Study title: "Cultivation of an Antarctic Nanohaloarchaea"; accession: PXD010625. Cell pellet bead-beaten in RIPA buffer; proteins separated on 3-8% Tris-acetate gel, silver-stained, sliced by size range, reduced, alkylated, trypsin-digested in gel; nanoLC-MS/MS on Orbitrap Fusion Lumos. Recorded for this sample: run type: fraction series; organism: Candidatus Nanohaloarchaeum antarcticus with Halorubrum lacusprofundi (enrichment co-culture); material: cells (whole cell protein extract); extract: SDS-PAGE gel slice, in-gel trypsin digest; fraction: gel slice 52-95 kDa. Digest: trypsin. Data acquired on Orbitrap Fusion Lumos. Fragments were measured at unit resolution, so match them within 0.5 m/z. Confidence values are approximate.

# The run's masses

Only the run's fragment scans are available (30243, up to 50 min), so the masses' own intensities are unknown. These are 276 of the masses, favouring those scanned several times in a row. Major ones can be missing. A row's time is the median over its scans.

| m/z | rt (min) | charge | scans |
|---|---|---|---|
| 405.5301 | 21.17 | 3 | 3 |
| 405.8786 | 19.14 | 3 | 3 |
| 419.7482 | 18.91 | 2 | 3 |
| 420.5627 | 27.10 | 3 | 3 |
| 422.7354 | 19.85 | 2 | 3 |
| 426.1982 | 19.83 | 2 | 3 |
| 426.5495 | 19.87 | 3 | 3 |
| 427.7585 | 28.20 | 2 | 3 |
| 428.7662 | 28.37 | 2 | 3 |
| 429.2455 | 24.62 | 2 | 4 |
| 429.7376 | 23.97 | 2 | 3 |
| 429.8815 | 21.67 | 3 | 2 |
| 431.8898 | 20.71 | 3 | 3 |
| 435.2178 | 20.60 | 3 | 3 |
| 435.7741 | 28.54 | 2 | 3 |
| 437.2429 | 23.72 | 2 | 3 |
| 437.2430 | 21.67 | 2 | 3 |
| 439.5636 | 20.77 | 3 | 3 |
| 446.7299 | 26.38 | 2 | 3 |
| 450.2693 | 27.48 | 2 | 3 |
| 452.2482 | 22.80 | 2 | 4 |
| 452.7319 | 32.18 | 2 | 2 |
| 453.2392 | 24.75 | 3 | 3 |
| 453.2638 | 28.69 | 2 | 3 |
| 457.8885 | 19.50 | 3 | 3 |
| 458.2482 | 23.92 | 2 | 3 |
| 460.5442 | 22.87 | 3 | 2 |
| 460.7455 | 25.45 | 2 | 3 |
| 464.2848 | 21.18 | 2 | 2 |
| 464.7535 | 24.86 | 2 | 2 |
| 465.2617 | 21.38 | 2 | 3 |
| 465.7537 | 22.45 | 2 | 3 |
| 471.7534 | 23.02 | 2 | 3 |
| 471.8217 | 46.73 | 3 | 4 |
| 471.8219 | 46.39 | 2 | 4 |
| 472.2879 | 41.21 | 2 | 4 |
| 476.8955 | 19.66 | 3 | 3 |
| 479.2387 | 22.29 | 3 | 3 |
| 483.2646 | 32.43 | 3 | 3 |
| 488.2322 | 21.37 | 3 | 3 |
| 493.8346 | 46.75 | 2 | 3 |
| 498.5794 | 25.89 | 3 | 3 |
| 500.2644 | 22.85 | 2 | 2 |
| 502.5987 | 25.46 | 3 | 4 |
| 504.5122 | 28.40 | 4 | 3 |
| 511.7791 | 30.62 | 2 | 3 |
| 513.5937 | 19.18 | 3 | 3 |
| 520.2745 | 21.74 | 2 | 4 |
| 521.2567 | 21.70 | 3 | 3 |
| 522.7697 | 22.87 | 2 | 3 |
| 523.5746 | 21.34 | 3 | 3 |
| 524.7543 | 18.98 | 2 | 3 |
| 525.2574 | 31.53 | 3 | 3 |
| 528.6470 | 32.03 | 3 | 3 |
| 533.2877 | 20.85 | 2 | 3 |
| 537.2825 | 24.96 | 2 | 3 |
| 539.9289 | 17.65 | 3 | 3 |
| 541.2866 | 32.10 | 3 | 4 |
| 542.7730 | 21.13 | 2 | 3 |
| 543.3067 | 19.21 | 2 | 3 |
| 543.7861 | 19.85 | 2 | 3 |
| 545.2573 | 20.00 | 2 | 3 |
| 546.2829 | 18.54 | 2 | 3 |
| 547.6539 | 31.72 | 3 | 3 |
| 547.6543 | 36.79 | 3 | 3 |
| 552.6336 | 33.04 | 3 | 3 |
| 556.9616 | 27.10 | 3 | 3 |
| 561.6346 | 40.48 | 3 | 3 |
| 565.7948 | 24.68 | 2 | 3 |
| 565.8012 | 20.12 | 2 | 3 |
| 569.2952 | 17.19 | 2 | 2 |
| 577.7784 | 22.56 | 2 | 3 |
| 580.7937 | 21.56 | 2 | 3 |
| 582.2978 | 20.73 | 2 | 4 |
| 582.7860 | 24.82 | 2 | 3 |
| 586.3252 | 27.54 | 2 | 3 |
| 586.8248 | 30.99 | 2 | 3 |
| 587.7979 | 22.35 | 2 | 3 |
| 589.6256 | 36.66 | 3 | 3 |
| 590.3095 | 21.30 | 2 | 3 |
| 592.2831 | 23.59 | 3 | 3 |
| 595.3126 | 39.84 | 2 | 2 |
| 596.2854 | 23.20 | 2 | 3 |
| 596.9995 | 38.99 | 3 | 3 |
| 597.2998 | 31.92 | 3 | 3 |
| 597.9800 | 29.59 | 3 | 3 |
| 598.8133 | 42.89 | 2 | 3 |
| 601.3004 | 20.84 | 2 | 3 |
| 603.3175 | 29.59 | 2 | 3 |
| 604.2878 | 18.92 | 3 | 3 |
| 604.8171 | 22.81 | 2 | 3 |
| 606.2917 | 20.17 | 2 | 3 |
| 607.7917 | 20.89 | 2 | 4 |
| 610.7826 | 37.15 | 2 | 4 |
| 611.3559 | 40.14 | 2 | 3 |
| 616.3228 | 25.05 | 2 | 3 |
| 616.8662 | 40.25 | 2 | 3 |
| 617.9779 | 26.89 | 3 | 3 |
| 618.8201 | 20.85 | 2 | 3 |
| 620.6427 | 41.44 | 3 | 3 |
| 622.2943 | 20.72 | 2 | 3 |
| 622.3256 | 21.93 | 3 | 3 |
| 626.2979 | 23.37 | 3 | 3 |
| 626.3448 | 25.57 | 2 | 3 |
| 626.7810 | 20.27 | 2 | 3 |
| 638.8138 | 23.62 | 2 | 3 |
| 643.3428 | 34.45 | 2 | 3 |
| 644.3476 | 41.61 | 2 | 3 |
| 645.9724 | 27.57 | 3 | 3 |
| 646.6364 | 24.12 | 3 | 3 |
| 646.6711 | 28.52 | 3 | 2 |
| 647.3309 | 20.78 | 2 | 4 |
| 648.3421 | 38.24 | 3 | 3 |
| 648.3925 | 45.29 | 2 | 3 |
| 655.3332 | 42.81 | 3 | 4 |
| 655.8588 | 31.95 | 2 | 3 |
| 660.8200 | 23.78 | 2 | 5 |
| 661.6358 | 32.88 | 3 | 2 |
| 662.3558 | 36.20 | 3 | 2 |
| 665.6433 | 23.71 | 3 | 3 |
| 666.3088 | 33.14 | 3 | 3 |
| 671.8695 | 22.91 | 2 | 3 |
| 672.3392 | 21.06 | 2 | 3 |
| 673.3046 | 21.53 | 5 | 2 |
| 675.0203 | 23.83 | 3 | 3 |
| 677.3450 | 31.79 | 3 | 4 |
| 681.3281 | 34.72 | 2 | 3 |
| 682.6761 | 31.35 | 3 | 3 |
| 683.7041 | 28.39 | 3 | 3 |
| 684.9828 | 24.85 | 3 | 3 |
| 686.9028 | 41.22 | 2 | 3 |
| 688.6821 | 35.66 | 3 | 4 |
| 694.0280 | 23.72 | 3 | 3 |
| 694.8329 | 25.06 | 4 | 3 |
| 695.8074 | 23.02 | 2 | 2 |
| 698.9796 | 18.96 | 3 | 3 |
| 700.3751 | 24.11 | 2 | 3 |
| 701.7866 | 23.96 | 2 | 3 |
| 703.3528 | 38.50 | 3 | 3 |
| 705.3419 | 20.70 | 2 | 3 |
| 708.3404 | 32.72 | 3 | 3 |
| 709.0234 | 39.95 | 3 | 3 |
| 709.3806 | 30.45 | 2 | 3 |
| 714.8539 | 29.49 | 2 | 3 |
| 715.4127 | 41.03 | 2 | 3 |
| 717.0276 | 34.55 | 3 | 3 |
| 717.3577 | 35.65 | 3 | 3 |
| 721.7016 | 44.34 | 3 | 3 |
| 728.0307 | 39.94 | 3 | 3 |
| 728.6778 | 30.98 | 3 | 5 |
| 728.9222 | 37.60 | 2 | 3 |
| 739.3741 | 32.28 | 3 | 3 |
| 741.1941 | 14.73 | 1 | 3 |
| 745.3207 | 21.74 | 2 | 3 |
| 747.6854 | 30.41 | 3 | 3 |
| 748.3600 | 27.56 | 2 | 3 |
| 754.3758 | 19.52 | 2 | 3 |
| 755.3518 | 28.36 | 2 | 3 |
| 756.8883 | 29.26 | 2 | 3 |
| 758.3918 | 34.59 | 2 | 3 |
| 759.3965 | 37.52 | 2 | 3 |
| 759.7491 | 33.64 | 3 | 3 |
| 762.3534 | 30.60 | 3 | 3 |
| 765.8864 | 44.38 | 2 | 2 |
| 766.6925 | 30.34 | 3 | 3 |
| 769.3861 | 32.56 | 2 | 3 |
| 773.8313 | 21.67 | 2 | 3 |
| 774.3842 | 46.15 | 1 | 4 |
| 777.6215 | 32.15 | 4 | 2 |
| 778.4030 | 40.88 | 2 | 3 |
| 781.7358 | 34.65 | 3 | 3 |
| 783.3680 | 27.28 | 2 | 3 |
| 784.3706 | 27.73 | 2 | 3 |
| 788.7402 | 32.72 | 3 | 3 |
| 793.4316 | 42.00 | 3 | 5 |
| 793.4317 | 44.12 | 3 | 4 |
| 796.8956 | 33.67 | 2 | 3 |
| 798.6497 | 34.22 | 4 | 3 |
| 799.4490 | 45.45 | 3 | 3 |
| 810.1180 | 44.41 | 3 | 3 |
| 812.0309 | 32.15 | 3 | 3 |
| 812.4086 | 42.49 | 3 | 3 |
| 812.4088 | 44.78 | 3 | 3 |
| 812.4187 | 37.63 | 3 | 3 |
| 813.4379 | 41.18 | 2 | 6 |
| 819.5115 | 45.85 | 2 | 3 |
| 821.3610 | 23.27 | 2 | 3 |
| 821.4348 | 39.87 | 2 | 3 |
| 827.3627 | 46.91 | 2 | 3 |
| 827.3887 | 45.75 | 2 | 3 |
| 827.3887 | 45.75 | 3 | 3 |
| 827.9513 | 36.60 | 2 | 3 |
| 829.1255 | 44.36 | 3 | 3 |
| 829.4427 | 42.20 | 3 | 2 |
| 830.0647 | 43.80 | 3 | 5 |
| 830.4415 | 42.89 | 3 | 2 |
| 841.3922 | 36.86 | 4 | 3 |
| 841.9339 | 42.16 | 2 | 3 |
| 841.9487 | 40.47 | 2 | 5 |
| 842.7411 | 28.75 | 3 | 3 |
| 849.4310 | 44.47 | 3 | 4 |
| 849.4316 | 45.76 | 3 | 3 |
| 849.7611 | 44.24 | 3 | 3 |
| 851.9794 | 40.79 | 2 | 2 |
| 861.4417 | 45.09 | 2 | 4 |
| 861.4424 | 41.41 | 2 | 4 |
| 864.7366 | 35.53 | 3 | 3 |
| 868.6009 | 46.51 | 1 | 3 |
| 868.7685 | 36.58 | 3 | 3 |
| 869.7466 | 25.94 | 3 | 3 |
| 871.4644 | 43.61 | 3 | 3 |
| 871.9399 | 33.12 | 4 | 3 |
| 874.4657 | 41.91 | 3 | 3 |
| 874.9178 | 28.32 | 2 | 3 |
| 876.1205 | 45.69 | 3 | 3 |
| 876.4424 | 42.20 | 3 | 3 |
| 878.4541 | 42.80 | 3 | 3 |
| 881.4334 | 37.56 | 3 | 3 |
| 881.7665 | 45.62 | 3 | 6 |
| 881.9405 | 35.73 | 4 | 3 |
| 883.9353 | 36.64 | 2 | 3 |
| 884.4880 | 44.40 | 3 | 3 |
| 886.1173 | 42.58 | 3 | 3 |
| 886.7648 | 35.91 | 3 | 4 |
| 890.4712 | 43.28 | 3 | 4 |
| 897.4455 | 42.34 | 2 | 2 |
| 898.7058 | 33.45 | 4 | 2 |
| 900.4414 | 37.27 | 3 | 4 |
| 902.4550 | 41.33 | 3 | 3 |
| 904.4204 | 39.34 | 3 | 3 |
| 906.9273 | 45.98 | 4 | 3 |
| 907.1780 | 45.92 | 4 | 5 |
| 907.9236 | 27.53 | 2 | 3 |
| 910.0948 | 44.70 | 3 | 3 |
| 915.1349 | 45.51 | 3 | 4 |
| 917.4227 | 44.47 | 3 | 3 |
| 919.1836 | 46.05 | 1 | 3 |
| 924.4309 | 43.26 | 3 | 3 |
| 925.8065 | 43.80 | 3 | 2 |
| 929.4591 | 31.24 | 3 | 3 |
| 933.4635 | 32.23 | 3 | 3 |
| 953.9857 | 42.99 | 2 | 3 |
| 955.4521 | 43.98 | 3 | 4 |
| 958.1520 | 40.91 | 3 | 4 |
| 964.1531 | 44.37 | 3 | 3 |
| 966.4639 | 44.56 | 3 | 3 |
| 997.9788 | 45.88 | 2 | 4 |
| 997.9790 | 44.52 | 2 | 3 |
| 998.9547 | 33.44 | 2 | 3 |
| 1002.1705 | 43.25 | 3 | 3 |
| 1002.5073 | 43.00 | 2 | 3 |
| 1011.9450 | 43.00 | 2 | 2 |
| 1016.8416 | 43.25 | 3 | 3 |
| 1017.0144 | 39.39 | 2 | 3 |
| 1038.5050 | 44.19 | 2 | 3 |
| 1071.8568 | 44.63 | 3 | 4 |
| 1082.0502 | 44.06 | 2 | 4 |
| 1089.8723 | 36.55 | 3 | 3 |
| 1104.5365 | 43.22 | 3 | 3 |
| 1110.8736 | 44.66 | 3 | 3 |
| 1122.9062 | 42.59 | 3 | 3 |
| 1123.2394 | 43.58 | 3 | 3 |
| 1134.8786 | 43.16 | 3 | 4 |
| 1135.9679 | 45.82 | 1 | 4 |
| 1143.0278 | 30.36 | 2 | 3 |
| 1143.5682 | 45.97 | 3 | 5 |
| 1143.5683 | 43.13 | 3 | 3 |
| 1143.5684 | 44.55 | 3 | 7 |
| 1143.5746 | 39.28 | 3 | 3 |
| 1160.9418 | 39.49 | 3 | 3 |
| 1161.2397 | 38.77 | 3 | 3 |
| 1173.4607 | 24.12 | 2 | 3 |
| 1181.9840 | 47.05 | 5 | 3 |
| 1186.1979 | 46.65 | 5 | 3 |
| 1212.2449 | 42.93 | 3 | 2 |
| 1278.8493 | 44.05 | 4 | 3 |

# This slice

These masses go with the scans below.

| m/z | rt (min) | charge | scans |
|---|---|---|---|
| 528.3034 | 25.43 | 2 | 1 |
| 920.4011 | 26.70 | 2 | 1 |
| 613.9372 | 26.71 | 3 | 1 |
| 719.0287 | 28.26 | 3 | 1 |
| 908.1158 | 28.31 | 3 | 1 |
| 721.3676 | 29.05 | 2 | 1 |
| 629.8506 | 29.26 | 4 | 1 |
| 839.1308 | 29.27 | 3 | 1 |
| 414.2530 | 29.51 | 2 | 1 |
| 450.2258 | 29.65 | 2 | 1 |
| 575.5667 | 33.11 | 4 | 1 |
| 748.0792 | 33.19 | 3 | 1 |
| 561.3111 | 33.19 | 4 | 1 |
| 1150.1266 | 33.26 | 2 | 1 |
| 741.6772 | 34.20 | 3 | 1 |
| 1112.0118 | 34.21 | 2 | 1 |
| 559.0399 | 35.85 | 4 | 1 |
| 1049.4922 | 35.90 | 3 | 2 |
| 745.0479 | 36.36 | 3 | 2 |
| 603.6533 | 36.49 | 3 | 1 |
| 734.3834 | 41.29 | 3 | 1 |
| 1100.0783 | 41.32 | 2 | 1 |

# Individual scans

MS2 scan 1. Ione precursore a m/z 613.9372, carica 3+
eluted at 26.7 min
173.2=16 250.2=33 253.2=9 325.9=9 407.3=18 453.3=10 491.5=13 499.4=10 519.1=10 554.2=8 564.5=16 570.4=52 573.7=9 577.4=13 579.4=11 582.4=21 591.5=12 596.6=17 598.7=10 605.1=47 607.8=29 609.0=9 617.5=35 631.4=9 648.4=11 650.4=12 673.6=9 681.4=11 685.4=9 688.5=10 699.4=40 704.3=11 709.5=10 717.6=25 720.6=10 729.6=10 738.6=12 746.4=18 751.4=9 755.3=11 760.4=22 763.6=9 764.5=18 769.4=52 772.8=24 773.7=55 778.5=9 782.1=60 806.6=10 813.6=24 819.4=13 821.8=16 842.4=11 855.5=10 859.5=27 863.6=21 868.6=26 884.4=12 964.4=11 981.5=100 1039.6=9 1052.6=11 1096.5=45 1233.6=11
Best hit: NYESLHDPNAEYTMR, 0.99
Identified fragments:
ion	m/z
y8	981.5
y13++	782.1
y4	570.4
y9	1096.5
y5	699.4
y10++	617.5
a2	250.2
b7	859.5
y12++ or b12++	717.6
y14++	863.6
y3 or b3	407.3
y8++	491.5
y7	884.4
a5	579.4
y5-H2O	681.4
y10	1233.6
b9-H2O	1052.6

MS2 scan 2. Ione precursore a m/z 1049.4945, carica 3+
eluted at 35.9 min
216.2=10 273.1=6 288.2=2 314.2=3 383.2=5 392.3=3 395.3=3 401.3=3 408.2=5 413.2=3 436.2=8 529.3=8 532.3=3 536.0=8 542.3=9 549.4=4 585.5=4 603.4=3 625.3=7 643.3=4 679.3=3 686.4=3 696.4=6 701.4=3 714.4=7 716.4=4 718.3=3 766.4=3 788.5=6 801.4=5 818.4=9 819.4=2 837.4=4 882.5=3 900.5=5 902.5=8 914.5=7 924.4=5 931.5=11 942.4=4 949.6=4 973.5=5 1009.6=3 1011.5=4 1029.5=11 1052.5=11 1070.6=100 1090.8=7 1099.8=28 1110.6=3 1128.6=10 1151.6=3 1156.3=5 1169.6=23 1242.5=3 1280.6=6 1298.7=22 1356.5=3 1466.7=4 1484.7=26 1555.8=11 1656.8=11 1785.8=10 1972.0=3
Best hit: NTGYIDATIPESVETAWEVPANSGDHSASK, 0.99
Identified fragments:
ion	m/z
y11	1070.6
y21++	1099.8
y14	1484.7
y12	1169.6
y13	1298.7
y11-H2O	1052.5
y15	1555.8
y16	1656.8
b10-NH3	1029.5
b9-H2O	931.5
b2	216.2
y17	1785.8
b8-H2O	818.4
b4	436.2
y5	529.3
y9	902.5
y11++	536.0
b3	273.1
y13-H2O	1280.6
y8	788.5
a4	408.2
y10	973.5
y22++	1156.3
b9	949.6
y29+++	1011.5
y14-H2O	1466.7
b5	549.4
y12++	585.5
y12-H2O	1151.6
y4	392.3
y26++	1356.5
y7	701.4
b5-NH3	532.3
b7-NH3	718.3
y19	1972.0
y3-NH3	288.2

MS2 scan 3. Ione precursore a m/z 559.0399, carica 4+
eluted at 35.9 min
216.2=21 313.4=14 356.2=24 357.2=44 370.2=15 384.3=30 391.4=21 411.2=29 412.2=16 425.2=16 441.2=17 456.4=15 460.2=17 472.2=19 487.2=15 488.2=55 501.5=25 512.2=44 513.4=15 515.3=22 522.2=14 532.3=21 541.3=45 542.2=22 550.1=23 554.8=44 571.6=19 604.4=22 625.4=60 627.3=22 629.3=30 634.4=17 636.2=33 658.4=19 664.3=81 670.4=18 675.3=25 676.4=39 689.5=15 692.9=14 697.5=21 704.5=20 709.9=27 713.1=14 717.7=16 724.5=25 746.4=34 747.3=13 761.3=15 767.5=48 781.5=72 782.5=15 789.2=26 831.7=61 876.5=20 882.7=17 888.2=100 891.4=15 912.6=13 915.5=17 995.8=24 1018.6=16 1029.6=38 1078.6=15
Best hit: SGVSQLVDRTDYMGVLSHLR, 0.90 or SGVSQLVDRTDFM[+15.9949]GVLSHLR, 0.10
Different peptides fit this precursor.
Identified fragments, taking the likeliest candidate:
ion	m/z
y15++	888.2
y17+++	664.3
y7	781.5
y14++	831.7
y5	625.4
y4	512.2
b14-H2O++	746.4
y6 or y12++	724.5
y17++	995.8
y7++	391.4
a3	216.2
b5-H2O	441.2
y3	425.2
y7 isotope	782.5
y5++ or b4-H2O	313.4
y8	912.6

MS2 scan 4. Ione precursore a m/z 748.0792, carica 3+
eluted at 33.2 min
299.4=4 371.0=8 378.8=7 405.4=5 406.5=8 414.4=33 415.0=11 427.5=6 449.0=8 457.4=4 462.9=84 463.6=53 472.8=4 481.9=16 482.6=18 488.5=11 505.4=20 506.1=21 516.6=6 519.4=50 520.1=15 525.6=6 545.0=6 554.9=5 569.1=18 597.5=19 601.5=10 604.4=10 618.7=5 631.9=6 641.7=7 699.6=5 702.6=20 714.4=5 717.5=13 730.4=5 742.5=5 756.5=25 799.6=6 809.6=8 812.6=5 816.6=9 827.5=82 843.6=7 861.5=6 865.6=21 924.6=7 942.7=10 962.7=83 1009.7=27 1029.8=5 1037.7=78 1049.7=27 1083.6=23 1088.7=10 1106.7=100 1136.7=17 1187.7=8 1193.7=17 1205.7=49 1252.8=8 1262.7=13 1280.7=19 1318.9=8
Best hit: LAHRYDAPIVGSPYTIELVK, 0.99
Identified fragments:
ion	m/z
y10	1106.7
b8++	462.9
y8	962.7
b7	827.5
b9	1037.7
b9++	519.4
y11	1205.7
b7++	414.4
a9	1009.7
y9	1049.7
b6	756.5
y7	865.6
y6	702.6
b12	1280.7
b11++	597.5
b10++	569.1
b10	1136.7
b11	1193.7
y8++	481.9
b12-H2O	1262.7
y4	488.5
y5	601.5
b17++	942.7
y12	1318.9
b7-H2O	809.6
b8	924.6
b6++	378.8
y9++	525.6
y10-H2O++	545.0
y18++	1029.8
b15-H2O++	812.6

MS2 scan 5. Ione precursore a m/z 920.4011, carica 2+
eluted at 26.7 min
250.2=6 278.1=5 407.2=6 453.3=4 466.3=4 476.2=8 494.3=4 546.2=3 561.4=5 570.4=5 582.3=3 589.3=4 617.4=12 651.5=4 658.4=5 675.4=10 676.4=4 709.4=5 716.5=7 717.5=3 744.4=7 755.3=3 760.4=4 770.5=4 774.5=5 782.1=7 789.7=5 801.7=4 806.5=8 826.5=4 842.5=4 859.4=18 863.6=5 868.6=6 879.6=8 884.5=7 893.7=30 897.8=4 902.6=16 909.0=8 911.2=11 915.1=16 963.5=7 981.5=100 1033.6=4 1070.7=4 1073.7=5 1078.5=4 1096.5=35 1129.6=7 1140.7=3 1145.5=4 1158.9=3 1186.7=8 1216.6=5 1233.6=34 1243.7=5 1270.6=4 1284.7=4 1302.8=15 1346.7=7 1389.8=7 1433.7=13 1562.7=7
Same neutral mass as scan 1, in a different charge state and at about the same time. Recurring here: scan 1's b7, y4, y7, y8, y9, y10, y10++ and y14++.
Best hit: NYESLHDPNAEYTMR, 0.99
Identified fragments:
ion	m/z
y8	981.5
y9	1096.5
y10	1233.6
b7	859.4
y12	1433.7
y10++	617.4
p-H2O++	911.2
b4-H2O	476.2
y11	1346.7
b6	744.4
y7	884.5
y13	1562.7
y8-H2O	963.5
a6	716.5
a2	250.2
y4	570.4
b2	278.1
y10-NH3	1216.6
y14++	863.6
b5-H2O	589.3
b11	1270.6
b4	494.3
a4	466.3
y6	770.5
y9-H2O	1078.5

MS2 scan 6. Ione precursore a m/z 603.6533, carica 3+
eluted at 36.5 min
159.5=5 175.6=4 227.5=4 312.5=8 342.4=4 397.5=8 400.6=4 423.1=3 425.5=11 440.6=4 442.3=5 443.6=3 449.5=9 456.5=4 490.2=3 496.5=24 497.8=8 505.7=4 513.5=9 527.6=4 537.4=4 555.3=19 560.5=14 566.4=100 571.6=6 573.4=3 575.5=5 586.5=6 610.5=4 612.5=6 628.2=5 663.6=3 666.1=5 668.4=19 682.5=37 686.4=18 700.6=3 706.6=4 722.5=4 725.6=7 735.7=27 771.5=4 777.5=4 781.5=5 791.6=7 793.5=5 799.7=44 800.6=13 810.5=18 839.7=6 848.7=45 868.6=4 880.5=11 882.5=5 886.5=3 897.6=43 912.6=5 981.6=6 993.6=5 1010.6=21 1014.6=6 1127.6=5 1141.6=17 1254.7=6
Best hit: IPEGSALMLSQWAIHR, 0.99
Identified fragments:
ion	m/z
y15+++	566.4
y15++	848.7
y14++ or b8	799.7
y7	897.6
y5	682.5
y13++	735.7
y4	496.5
y8	1010.6
b6	555.3
b7	668.4
y6	810.5
y9	1141.6
y7-NH3	880.5
y3	425.5
y7++	449.5
b4	397.5
y10	1254.7
y9++	571.6
b10-H2O	981.6
b11	1127.6
b9	912.6
y6-NH3	793.5
b8-H2O	781.5
y10++	628.2
y11++	663.6

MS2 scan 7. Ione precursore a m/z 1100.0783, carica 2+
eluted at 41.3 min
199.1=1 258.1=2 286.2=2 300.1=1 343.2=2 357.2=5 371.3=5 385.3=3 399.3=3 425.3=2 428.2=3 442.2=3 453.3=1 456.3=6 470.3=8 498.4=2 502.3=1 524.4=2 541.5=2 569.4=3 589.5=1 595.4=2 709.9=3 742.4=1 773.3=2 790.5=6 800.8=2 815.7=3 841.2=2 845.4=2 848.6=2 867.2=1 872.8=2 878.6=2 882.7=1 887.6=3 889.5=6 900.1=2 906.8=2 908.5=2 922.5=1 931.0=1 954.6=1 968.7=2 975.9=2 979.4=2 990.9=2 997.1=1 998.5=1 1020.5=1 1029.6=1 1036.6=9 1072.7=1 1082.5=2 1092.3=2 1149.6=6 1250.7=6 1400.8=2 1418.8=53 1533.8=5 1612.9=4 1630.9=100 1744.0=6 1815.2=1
Best hit: VVADALPDPATLFVSNSMPVR, 0.99
Identified fragments:
ion	m/z
y15	1630.9
y13	1418.8
y9	1036.6
y10	1149.6
y11	1250.7
y8	889.5
b5	456.3
y7	790.5
y16	1744.0
a4	357.2
y14	1533.8
y3	371.3
y15-H2O	1612.9
a5	428.2
b6	569.4
y13++	709.9
b4	385.3
a6	541.5
y16++	872.8

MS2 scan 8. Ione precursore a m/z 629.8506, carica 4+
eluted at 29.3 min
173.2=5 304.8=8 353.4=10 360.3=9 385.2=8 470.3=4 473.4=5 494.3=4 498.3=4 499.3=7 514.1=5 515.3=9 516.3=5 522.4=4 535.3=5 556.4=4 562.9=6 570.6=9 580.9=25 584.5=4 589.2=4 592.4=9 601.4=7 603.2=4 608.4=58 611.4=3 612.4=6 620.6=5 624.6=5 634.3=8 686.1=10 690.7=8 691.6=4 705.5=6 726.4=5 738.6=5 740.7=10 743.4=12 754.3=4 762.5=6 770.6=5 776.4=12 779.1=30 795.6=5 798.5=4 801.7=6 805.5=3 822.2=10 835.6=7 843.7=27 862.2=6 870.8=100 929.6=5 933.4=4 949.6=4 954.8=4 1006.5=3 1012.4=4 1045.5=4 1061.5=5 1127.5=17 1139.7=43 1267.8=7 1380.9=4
Best hit: HVQENPAPYVIKPLGEVQNVKR isolated at M+1, 0.99
Identified fragments:
ion	m/z
y15++	870.8
b5	608.4
y10	1139.7
y15+++	580.9
y6	743.4
b7	776.4
y13++	740.7
b6++	353.4
y14++	822.2
y10++	570.6
b5++	304.8
y11++	634.3
y11	1267.8
b6	705.5
y8	929.6
y12	1380.9
y17++	954.8
b4	494.3

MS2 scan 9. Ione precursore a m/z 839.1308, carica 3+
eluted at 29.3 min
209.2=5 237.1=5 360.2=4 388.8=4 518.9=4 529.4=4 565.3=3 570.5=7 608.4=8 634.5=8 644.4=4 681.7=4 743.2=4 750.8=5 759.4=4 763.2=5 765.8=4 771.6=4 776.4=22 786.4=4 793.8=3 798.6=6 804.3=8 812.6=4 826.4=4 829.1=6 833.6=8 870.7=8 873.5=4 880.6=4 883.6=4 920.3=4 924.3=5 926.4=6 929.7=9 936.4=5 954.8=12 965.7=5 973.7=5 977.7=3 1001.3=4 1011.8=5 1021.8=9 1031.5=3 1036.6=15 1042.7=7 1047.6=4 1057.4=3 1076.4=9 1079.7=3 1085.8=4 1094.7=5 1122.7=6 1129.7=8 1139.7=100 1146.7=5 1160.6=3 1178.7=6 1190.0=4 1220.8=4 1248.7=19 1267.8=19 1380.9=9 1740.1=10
Best hit: HVQENPAPYVIKPLGEVQNVKR, 0.99
Identified fragments:
ion	m/z
y10	1139.7
b7	776.4
b11	1248.7
y11	1267.8
b9	1036.6
y17++	954.8
y15	1740.1
y8	929.7
y12	1380.9
y19++	1076.4
y15++	870.7
y11++	634.5
b5	608.4
y10++	570.5
y9	1042.7
y10-NH3	1122.7
a2	209.2
y18++	1011.8
b2	237.1
b7++	388.8
b8	873.5
b9++	518.9
b7-NH3	759.4
y21++	1190.0
y5	644.4

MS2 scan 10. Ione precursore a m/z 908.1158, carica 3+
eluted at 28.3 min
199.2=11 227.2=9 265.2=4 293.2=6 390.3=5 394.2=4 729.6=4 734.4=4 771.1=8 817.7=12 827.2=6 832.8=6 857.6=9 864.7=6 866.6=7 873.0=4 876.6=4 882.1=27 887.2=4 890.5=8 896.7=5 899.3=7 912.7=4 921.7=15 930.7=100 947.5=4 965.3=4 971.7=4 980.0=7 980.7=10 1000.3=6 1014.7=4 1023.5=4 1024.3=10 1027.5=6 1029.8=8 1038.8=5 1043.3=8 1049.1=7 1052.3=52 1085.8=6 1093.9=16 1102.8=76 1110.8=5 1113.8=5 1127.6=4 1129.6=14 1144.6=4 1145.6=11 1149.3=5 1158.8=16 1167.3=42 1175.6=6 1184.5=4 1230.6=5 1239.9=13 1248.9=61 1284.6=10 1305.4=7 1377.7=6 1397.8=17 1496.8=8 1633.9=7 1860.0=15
Best hit: LLYETGSVPEHVIEQHREEAEEK, 0.99
Identified fragments:
ion	m/z
y15++	930.7
y19++	1102.8
y21++	1248.9
y18++	1052.3
y20++	1167.3
y14++	882.1
y11	1397.8
y15-H2O++	921.7
y15	1860.0
y21-H2O++	1239.9
y13++	817.7
a2	199.2
y10	1284.6
b2	227.2
y12	1496.8
y18-H2O++	1043.3
y7	890.5
y16++	980.0
y22++	1305.4
y13	1633.9
y8	1027.5
b3	390.3
y14-H2O++	873.0
y17++	1023.5
y17-H2O++	1014.7
y6	734.4

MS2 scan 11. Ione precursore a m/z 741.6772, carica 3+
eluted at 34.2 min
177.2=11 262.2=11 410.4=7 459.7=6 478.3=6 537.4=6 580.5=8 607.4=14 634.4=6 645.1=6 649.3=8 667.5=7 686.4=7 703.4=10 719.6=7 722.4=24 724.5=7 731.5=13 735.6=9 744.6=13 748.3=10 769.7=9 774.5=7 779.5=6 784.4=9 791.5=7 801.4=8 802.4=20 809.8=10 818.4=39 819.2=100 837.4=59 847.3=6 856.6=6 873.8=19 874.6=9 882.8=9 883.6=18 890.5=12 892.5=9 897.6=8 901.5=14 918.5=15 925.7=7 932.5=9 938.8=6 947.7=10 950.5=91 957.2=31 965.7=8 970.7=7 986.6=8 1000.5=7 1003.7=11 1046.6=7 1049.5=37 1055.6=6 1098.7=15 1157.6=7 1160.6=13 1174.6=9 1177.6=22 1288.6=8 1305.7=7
Best hit: VANNDSFAVQQVLDDETDSR, 0.99
Identified fragments:
ion	m/z
y8	950.5
y7	837.4
y9	1049.5
y6	722.4
y10	1177.6
b8-NH3	802.4
b16++	873.8
b9	918.5
y5	607.4
b9-NH3	901.5
y10-NH3	1160.6
a9	890.5
y2	262.2
b7	748.3
b11	1174.6
y8-H2O	932.5
y11-NH3	1288.6
b8-H2O	801.4
y10-H2O++	580.5
y11	1305.7
b10	1046.6
b11-NH3	1157.6
a8	791.5
y4	478.3

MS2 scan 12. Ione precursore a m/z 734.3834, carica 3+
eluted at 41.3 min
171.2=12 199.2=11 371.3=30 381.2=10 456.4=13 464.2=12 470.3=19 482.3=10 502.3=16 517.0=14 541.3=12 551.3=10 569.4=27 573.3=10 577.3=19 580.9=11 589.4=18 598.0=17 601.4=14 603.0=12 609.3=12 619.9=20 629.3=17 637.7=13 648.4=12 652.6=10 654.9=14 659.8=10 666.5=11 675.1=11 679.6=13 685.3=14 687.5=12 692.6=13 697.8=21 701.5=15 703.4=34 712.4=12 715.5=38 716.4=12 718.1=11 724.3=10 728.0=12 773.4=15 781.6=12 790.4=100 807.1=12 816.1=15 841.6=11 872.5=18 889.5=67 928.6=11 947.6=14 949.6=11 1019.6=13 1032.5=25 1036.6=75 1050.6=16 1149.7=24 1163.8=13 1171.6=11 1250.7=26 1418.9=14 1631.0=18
Best hit: VVADALPDPATLFVSNSMPVR isolated at M+2, 0.90
Identified fragments:
ion	m/z
y7	790.4
y9	1036.6
y8	889.5
y6	703.4
y3	371.3
b6	569.4
y11	1250.7
y10	1149.7
y16++ or y8-NH3	872.5
y15	1631.0
y5	589.4
b11 or y20++	1050.6
y4	502.3
y15++	816.1
b11-H2O++	517.0
y13	1418.9
b5	456.4
b12	1163.8
b7-H2O	648.4
p-H2O+++	728.0
b8	781.6
a2	171.2
y15-H2O++	807.1
b10	949.6
b7	666.5
b2	199.2
y12-H2O++	652.6

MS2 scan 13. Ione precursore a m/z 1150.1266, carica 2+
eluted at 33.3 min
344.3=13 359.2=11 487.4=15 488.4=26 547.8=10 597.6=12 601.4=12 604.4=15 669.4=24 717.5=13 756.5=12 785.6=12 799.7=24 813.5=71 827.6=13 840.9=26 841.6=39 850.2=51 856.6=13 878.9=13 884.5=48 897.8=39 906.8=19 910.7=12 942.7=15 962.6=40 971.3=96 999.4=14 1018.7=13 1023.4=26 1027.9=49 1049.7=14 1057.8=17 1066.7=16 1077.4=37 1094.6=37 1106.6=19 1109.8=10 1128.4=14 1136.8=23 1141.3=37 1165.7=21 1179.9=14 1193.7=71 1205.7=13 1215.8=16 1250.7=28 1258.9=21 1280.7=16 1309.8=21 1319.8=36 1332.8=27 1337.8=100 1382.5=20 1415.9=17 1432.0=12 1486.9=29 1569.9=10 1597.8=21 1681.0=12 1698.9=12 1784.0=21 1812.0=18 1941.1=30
Best hit: LAH[+57.0215]RYDAPIVGSPYTIELVK, 0.45 or LAHRYD[+57.0215]APIVGSPYTIELVK, 0.25
Localization is not certain.
Identified fragments, taking the likeliest candidate:
ion	m/z
b12	1337.8
b17++	971.3
b10	1193.7
b6	813.5
b15++	850.2
b18++	1027.9
b7	884.5
y8	962.6
p-H2O++	1141.3
b9	1094.6
b19++	1077.4
b12-H2O	1319.8
b17	1941.1
y14	1486.9
b11	1250.7
y4	488.4
b12++	669.4
b14++	799.7
a10	1165.7
a16	1784.0
a12	1309.8
b14	1597.8
b16++	906.8
y10	1106.6
b16	1812.0
y13	1415.9
a9	1066.7
y9	1049.7
y11	1205.7
b10++	597.6
y5	601.4
b15	1698.9
b15-H2O	1681.0
y3	359.2
a14	1569.9

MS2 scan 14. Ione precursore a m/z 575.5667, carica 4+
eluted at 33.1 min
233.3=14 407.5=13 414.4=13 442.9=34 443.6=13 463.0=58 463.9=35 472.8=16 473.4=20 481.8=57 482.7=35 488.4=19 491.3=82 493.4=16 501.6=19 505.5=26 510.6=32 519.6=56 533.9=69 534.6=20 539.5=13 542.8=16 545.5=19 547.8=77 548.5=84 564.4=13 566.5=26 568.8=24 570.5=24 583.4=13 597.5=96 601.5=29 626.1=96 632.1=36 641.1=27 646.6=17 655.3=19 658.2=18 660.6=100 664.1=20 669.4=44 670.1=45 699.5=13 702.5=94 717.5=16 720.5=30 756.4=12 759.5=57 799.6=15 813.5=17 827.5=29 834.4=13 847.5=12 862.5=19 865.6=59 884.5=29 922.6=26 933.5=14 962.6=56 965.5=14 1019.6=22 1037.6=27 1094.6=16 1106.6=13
Best hit: LAH[+57.0215]RYDAPIVGSPYTIELVK, 0.30 or [+57.0215]-LAHRYDAPIVGSPYTIELVK, 0.20 or LAHRYD[+57.0215]APIVGSPYTIELVK, 0.15
Localization is not certain.
Identified fragments, taking the likeliest candidate:
ion	m/z
b10++	597.5
b11++	626.1
y6	702.5
b8++	491.3
b9++	547.8
y7	865.6
y8++	481.8
y8	962.6
b12++	669.4
b7++	442.9
y5	601.5
b7	884.5
y4	488.4
b6	813.5
b9	1094.6
b14++	799.6
y10	1106.6
b6++	407.5
y7-H2O	847.5

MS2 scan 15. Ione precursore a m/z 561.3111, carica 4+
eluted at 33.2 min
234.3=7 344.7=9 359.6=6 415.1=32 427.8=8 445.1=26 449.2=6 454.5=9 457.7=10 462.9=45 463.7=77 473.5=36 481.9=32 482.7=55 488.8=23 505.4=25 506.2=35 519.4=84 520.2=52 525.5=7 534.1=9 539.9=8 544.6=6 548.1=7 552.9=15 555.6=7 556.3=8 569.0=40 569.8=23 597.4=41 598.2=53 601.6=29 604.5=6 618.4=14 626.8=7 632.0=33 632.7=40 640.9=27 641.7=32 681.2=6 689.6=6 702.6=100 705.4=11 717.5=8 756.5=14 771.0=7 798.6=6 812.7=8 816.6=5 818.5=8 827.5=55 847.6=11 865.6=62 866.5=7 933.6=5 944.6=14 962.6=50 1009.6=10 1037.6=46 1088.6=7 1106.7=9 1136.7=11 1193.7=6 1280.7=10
Same neutral mass as scan 4, in a different charge state and at about the same time. Recurring here: that scan's b12, y5, y6, y7, y8, y8++, y9++ and y10.
Best hit: LAHRYDAPIVGSPYTIELVK, 0.99
Identified fragments:
ion	m/z
y6	702.6
b9++	519.4
y7	865.6
b7	827.5
y8	962.6
b9	1037.6
b8++	462.9
b11++	597.4
b10++	569.0
b12-H2O++	632.0
y8++	481.9
y5	601.6
b12++	640.9
b6	756.5
y8-H2O	944.6
y7-H2O	847.6
b10	1136.7
a9	1009.6
b12	1280.7
y10	1106.7
b15-H2O++	812.7
y9++	525.5
b14++	771.0
y7 isotope	866.5
y10-H2O	1088.6
b13++	689.6
b11	1193.7
b17-H2O++	933.6

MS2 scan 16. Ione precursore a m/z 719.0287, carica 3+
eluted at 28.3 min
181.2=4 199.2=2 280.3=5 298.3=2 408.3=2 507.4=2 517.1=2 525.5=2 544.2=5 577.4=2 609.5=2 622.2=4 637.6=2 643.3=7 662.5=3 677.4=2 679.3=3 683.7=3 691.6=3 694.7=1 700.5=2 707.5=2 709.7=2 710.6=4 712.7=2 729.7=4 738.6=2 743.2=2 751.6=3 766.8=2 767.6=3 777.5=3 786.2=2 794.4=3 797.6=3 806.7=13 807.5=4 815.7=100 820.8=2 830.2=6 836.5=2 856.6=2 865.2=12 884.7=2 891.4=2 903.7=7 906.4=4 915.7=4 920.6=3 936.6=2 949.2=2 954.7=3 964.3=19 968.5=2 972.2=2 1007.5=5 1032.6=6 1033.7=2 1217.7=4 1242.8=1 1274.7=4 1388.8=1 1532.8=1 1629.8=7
Best hit: AGVPTVPGSNGPLTEDEERTK isolated at M+1, 0.99
Identified fragments:
ion	m/z
y15++	815.7
y18++	964.3
y15-H2O++	806.7
y16++	865.2
y15	1629.8
y8	1007.5
y17++	915.7
y10	1217.7
y7	906.4
y11	1274.7
b11-NH3	920.6
y5	662.5
y6	777.5
y14++	766.8
y14	1532.8
y12	1388.8

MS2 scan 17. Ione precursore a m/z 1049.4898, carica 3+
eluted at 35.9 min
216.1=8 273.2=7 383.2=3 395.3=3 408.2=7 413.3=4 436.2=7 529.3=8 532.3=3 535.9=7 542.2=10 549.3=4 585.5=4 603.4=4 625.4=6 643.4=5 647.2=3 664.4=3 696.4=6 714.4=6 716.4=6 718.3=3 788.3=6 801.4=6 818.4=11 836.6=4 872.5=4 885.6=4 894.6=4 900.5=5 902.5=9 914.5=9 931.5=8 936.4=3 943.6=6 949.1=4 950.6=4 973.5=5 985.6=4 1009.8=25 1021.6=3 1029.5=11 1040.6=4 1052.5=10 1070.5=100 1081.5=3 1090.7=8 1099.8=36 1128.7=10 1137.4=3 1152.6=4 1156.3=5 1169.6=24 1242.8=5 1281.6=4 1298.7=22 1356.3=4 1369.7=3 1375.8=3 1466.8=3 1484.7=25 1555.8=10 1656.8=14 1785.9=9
The same precursor as scan 2 and at about the same time. Shared peaks include that scan's y13, y14, y15, y16, y17, y21++, y22++ and y26++.
Best hit: NTGYIDATIPESVETAWEVPANSGDHSASK, 0.99
Identified fragments:
ion	m/z
y11	1070.5
y21++	1099.8
y14	1484.7
y12	1169.6
y13	1298.7
y16	1656.8
b8-H2O	818.4
b10-NH3	1029.5
y11-H2O	1052.5
y15	1555.8
y9	902.5
y17	1785.9
b2	216.1
y5	529.3
b9-H2O	931.5
a4	408.2
b4	436.2
y11++	535.9
b3	273.2
y8	788.3
y10	973.5
y22++	1156.3
b8	836.6
b5	549.3
y12++	585.5
y12-NH3	1152.6
y26++	1356.3
y13-NH3	1281.6
b7-NH3	718.3
b5-NH3	532.3
b6-NH3	647.2
b6	664.4

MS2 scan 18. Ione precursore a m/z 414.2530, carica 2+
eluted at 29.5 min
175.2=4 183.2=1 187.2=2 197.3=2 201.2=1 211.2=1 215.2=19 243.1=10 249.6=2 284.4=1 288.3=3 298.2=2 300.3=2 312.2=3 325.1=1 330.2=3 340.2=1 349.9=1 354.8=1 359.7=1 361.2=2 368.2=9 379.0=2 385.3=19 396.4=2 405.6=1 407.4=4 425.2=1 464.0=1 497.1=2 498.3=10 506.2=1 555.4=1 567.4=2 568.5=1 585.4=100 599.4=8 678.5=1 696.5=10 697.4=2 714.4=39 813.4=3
Best hit: LESLPLR, 0.99
Identified fragments:
ion	m/z
y5	585.4
y6	714.4
a2	215.2
y3	385.3
y6-H2O	696.5
y4	498.3
b2	243.1
y3-NH3	368.2
y1	175.2
b3-H2O	312.2
y2	288.3
b3	330.2
y5-H2O	567.4
y5-H2O isotope	568.5

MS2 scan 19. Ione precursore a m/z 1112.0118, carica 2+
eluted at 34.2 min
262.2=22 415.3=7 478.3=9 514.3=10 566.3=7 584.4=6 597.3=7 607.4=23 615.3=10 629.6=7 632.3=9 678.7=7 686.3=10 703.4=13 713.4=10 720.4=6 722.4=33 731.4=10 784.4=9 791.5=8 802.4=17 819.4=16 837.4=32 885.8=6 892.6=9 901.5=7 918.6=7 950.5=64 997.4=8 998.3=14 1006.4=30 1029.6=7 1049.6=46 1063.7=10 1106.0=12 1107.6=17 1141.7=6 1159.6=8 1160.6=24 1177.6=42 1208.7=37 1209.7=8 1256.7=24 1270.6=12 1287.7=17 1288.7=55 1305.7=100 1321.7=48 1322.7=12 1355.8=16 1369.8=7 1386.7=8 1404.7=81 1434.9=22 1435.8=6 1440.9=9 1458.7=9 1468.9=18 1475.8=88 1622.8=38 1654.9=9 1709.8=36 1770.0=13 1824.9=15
Same neutral mass as scan 11, in a different charge state and at about the same time. Shared peaks include that scan's y4, y5, y6, y7, y8, y9, y10 and y11.
Best hit: VANNDSFAVQQVLDDETDSR, 0.99
Identified fragments:
ion	m/z
y11	1305.7
y13	1475.8
y12	1404.7
y8	950.5
y11-NH3	1288.7
y9	1049.6
y10	1177.6
y14	1622.8
y15	1709.8
y6	722.4
y7	837.4
y10-NH3	1160.6
b12-NH3	1256.7
y5	607.4
y2	262.2
b8-NH3	802.4
y11-H2O	1287.7
b8	819.4
y16	1824.9
b7-NH3	731.4
b5	514.3
y13-NH3	1458.7
y4	478.3
y10-H2O	1159.6
a8	791.5
b9-NH3	901.5
b13-NH3	1369.8
b9	918.6
b10-NH3	1029.6
b6-NH3	584.4
a7	720.4

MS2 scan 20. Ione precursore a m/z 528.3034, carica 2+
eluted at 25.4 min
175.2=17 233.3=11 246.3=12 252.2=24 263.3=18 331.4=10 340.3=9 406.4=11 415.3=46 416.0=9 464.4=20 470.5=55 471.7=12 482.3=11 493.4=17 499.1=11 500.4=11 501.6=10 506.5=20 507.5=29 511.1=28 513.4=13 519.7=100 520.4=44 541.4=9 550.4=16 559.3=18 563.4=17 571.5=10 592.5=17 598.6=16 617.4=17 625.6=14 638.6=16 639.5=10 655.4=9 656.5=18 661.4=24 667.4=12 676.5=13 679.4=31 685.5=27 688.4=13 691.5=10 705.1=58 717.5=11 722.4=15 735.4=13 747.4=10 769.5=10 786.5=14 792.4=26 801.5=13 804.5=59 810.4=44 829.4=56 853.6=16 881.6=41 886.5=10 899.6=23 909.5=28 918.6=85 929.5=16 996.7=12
Best hit: unidentified

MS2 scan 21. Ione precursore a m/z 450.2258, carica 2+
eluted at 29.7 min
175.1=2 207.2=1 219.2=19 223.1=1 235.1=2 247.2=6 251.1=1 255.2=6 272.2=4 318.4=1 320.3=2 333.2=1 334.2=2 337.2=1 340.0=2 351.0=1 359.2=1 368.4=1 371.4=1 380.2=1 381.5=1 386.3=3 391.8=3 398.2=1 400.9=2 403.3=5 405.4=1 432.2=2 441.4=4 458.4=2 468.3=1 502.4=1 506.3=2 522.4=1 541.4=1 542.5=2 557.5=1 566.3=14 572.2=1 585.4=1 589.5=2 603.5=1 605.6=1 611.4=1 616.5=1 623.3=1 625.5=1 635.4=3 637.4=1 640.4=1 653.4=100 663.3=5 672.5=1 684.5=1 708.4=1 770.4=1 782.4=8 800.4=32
Best hit: VFSYMPR, 0.99
Identified fragments:
ion	m/z
y5	653.4
y6	800.4
a2	219.2
y4	566.3
y6-H2O	782.4
b2	247.2
y2-NH3	255.2
y3	403.3
y2	272.2
p-H2O++	441.4
y3-NH3	386.3
y6-H2O++	391.8
y5-H2O	635.4
y6++	400.9

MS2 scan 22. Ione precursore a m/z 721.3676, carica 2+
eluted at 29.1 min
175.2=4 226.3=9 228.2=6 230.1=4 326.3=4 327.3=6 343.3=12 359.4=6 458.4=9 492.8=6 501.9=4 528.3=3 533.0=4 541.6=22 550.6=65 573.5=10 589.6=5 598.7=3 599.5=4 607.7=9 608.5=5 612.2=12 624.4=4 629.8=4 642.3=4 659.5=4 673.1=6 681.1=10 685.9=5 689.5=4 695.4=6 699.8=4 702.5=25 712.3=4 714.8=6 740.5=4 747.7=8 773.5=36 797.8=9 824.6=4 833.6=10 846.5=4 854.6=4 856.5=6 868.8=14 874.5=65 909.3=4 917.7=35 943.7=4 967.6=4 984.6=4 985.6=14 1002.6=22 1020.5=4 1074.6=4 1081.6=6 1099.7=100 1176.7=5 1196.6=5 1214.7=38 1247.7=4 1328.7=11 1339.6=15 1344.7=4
Best hit: INDPQTAEDVLAR, 0.99
Identified fragments:
ion	m/z
y10	1099.7
y10++	550.6
y8	874.5
y11	1214.7
y7	773.5
y6	702.5
y10-H2O++	541.6
y9	1002.6
y9-NH3	985.6
b3	343.3
y12	1328.7
y5	573.5
y11++	607.7
y4	458.4
y10-H2O	1081.6
y3	359.4
y8-H2O	856.5
b9-NH3	967.6
y9++	501.9
b7	740.5
y1	175.2
b3-NH3	326.3

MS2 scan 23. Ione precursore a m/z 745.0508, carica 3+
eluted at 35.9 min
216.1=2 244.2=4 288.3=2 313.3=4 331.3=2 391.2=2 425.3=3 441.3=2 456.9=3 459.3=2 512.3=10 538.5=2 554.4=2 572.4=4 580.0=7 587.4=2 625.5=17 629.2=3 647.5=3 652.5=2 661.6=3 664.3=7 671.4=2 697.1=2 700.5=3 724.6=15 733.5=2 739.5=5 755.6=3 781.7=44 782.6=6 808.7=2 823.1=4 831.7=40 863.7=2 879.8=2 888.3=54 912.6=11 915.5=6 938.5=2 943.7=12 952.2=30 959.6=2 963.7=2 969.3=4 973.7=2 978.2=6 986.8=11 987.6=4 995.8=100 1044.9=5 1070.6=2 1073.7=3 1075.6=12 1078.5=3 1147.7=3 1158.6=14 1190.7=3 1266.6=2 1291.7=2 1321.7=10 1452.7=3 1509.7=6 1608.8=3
The same neutral mass as scan 3, at another charge and at about the same time. Shared peaks include that scan's y3, y4, y5, y7, y8, y14++, y15++ and y17++.
Best hit: SGVSQLVDRTDYMGVLSHLR, 0.99
Identified fragments:
ion	m/z
y17++	995.8
y15++	888.3
y7	781.7
y14++	831.7
y16++	952.2
y5	625.5
y12++ or y6	724.6
b11	1158.6
y9	1075.6
y16-NH3++	943.7
y8	912.6
y17-H2O++	986.8
y4	512.3
b12	1321.7
b11++	580.0
b14	1509.7
y7 isotope	782.6
b3	244.2
b6	572.4
y8++	456.9
b13	1452.7
b14++	755.6
y19++	1073.7
y3	425.3
b15	1608.8
b12++	661.6
y10	1190.7
b12-H2O++	652.5
b5	459.3
b18++	973.7
b4	331.3
b6-H2O	554.4
a3	216.1
y2	288.3
b7	671.4
y11	1291.7
b5-H2O	441.3

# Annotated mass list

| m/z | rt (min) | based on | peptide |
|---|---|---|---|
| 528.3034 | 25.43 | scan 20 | no label |
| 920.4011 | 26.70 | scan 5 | NYESLHDPNAEYTMR |
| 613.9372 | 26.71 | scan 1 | NYESLHDPNAEYTMR |
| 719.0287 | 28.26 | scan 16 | AGVPTVPGSNGPLTEDEERTK isolated at M+1 |
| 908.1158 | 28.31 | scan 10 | LLYETGSVPEHVIEQHREEAEEK |
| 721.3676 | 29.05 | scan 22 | INDPQTAEDVLAR |
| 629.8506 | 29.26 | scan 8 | HVQENPAPYVIKPLGEVQNVKR isolated at M+1 |
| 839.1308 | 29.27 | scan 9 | HVQENPAPYVIKPLGEVQNVKR |
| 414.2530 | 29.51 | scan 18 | LESLPLR |
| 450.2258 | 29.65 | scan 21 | VFSYMPR |
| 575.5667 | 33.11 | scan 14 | LAH[+57.0215]RYDAPIVGSPYTIELVK (only a guess) |
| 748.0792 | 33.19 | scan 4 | LAHRYDAPIVGSPYTIELVK |
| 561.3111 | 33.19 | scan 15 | LAHRYDAPIVGSPYTIELVK |
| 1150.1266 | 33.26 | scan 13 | LAH[+57.0215]RYDAPIVGSPYTIELVK (only a guess) |
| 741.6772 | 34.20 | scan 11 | VANNDSFAVQQVLDDETDSR |
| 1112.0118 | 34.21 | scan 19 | VANNDSFAVQQVLDDETDSR |
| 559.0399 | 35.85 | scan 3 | SGVSQLVDRTDYMGVLSHLR |
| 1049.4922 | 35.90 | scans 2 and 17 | NTGYIDATIPESVETAWEVPANSGDHSASK |
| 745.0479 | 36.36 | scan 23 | SGVSQLVDRTDYMGVLSHLR |
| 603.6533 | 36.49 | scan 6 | IPEGSALMLSQWAIHR |
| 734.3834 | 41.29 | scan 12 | VVADALPDPATLFVSNSMPVR isolated at M+2 |
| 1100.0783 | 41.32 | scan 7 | VVADALPDPATLFVSNSMPVR |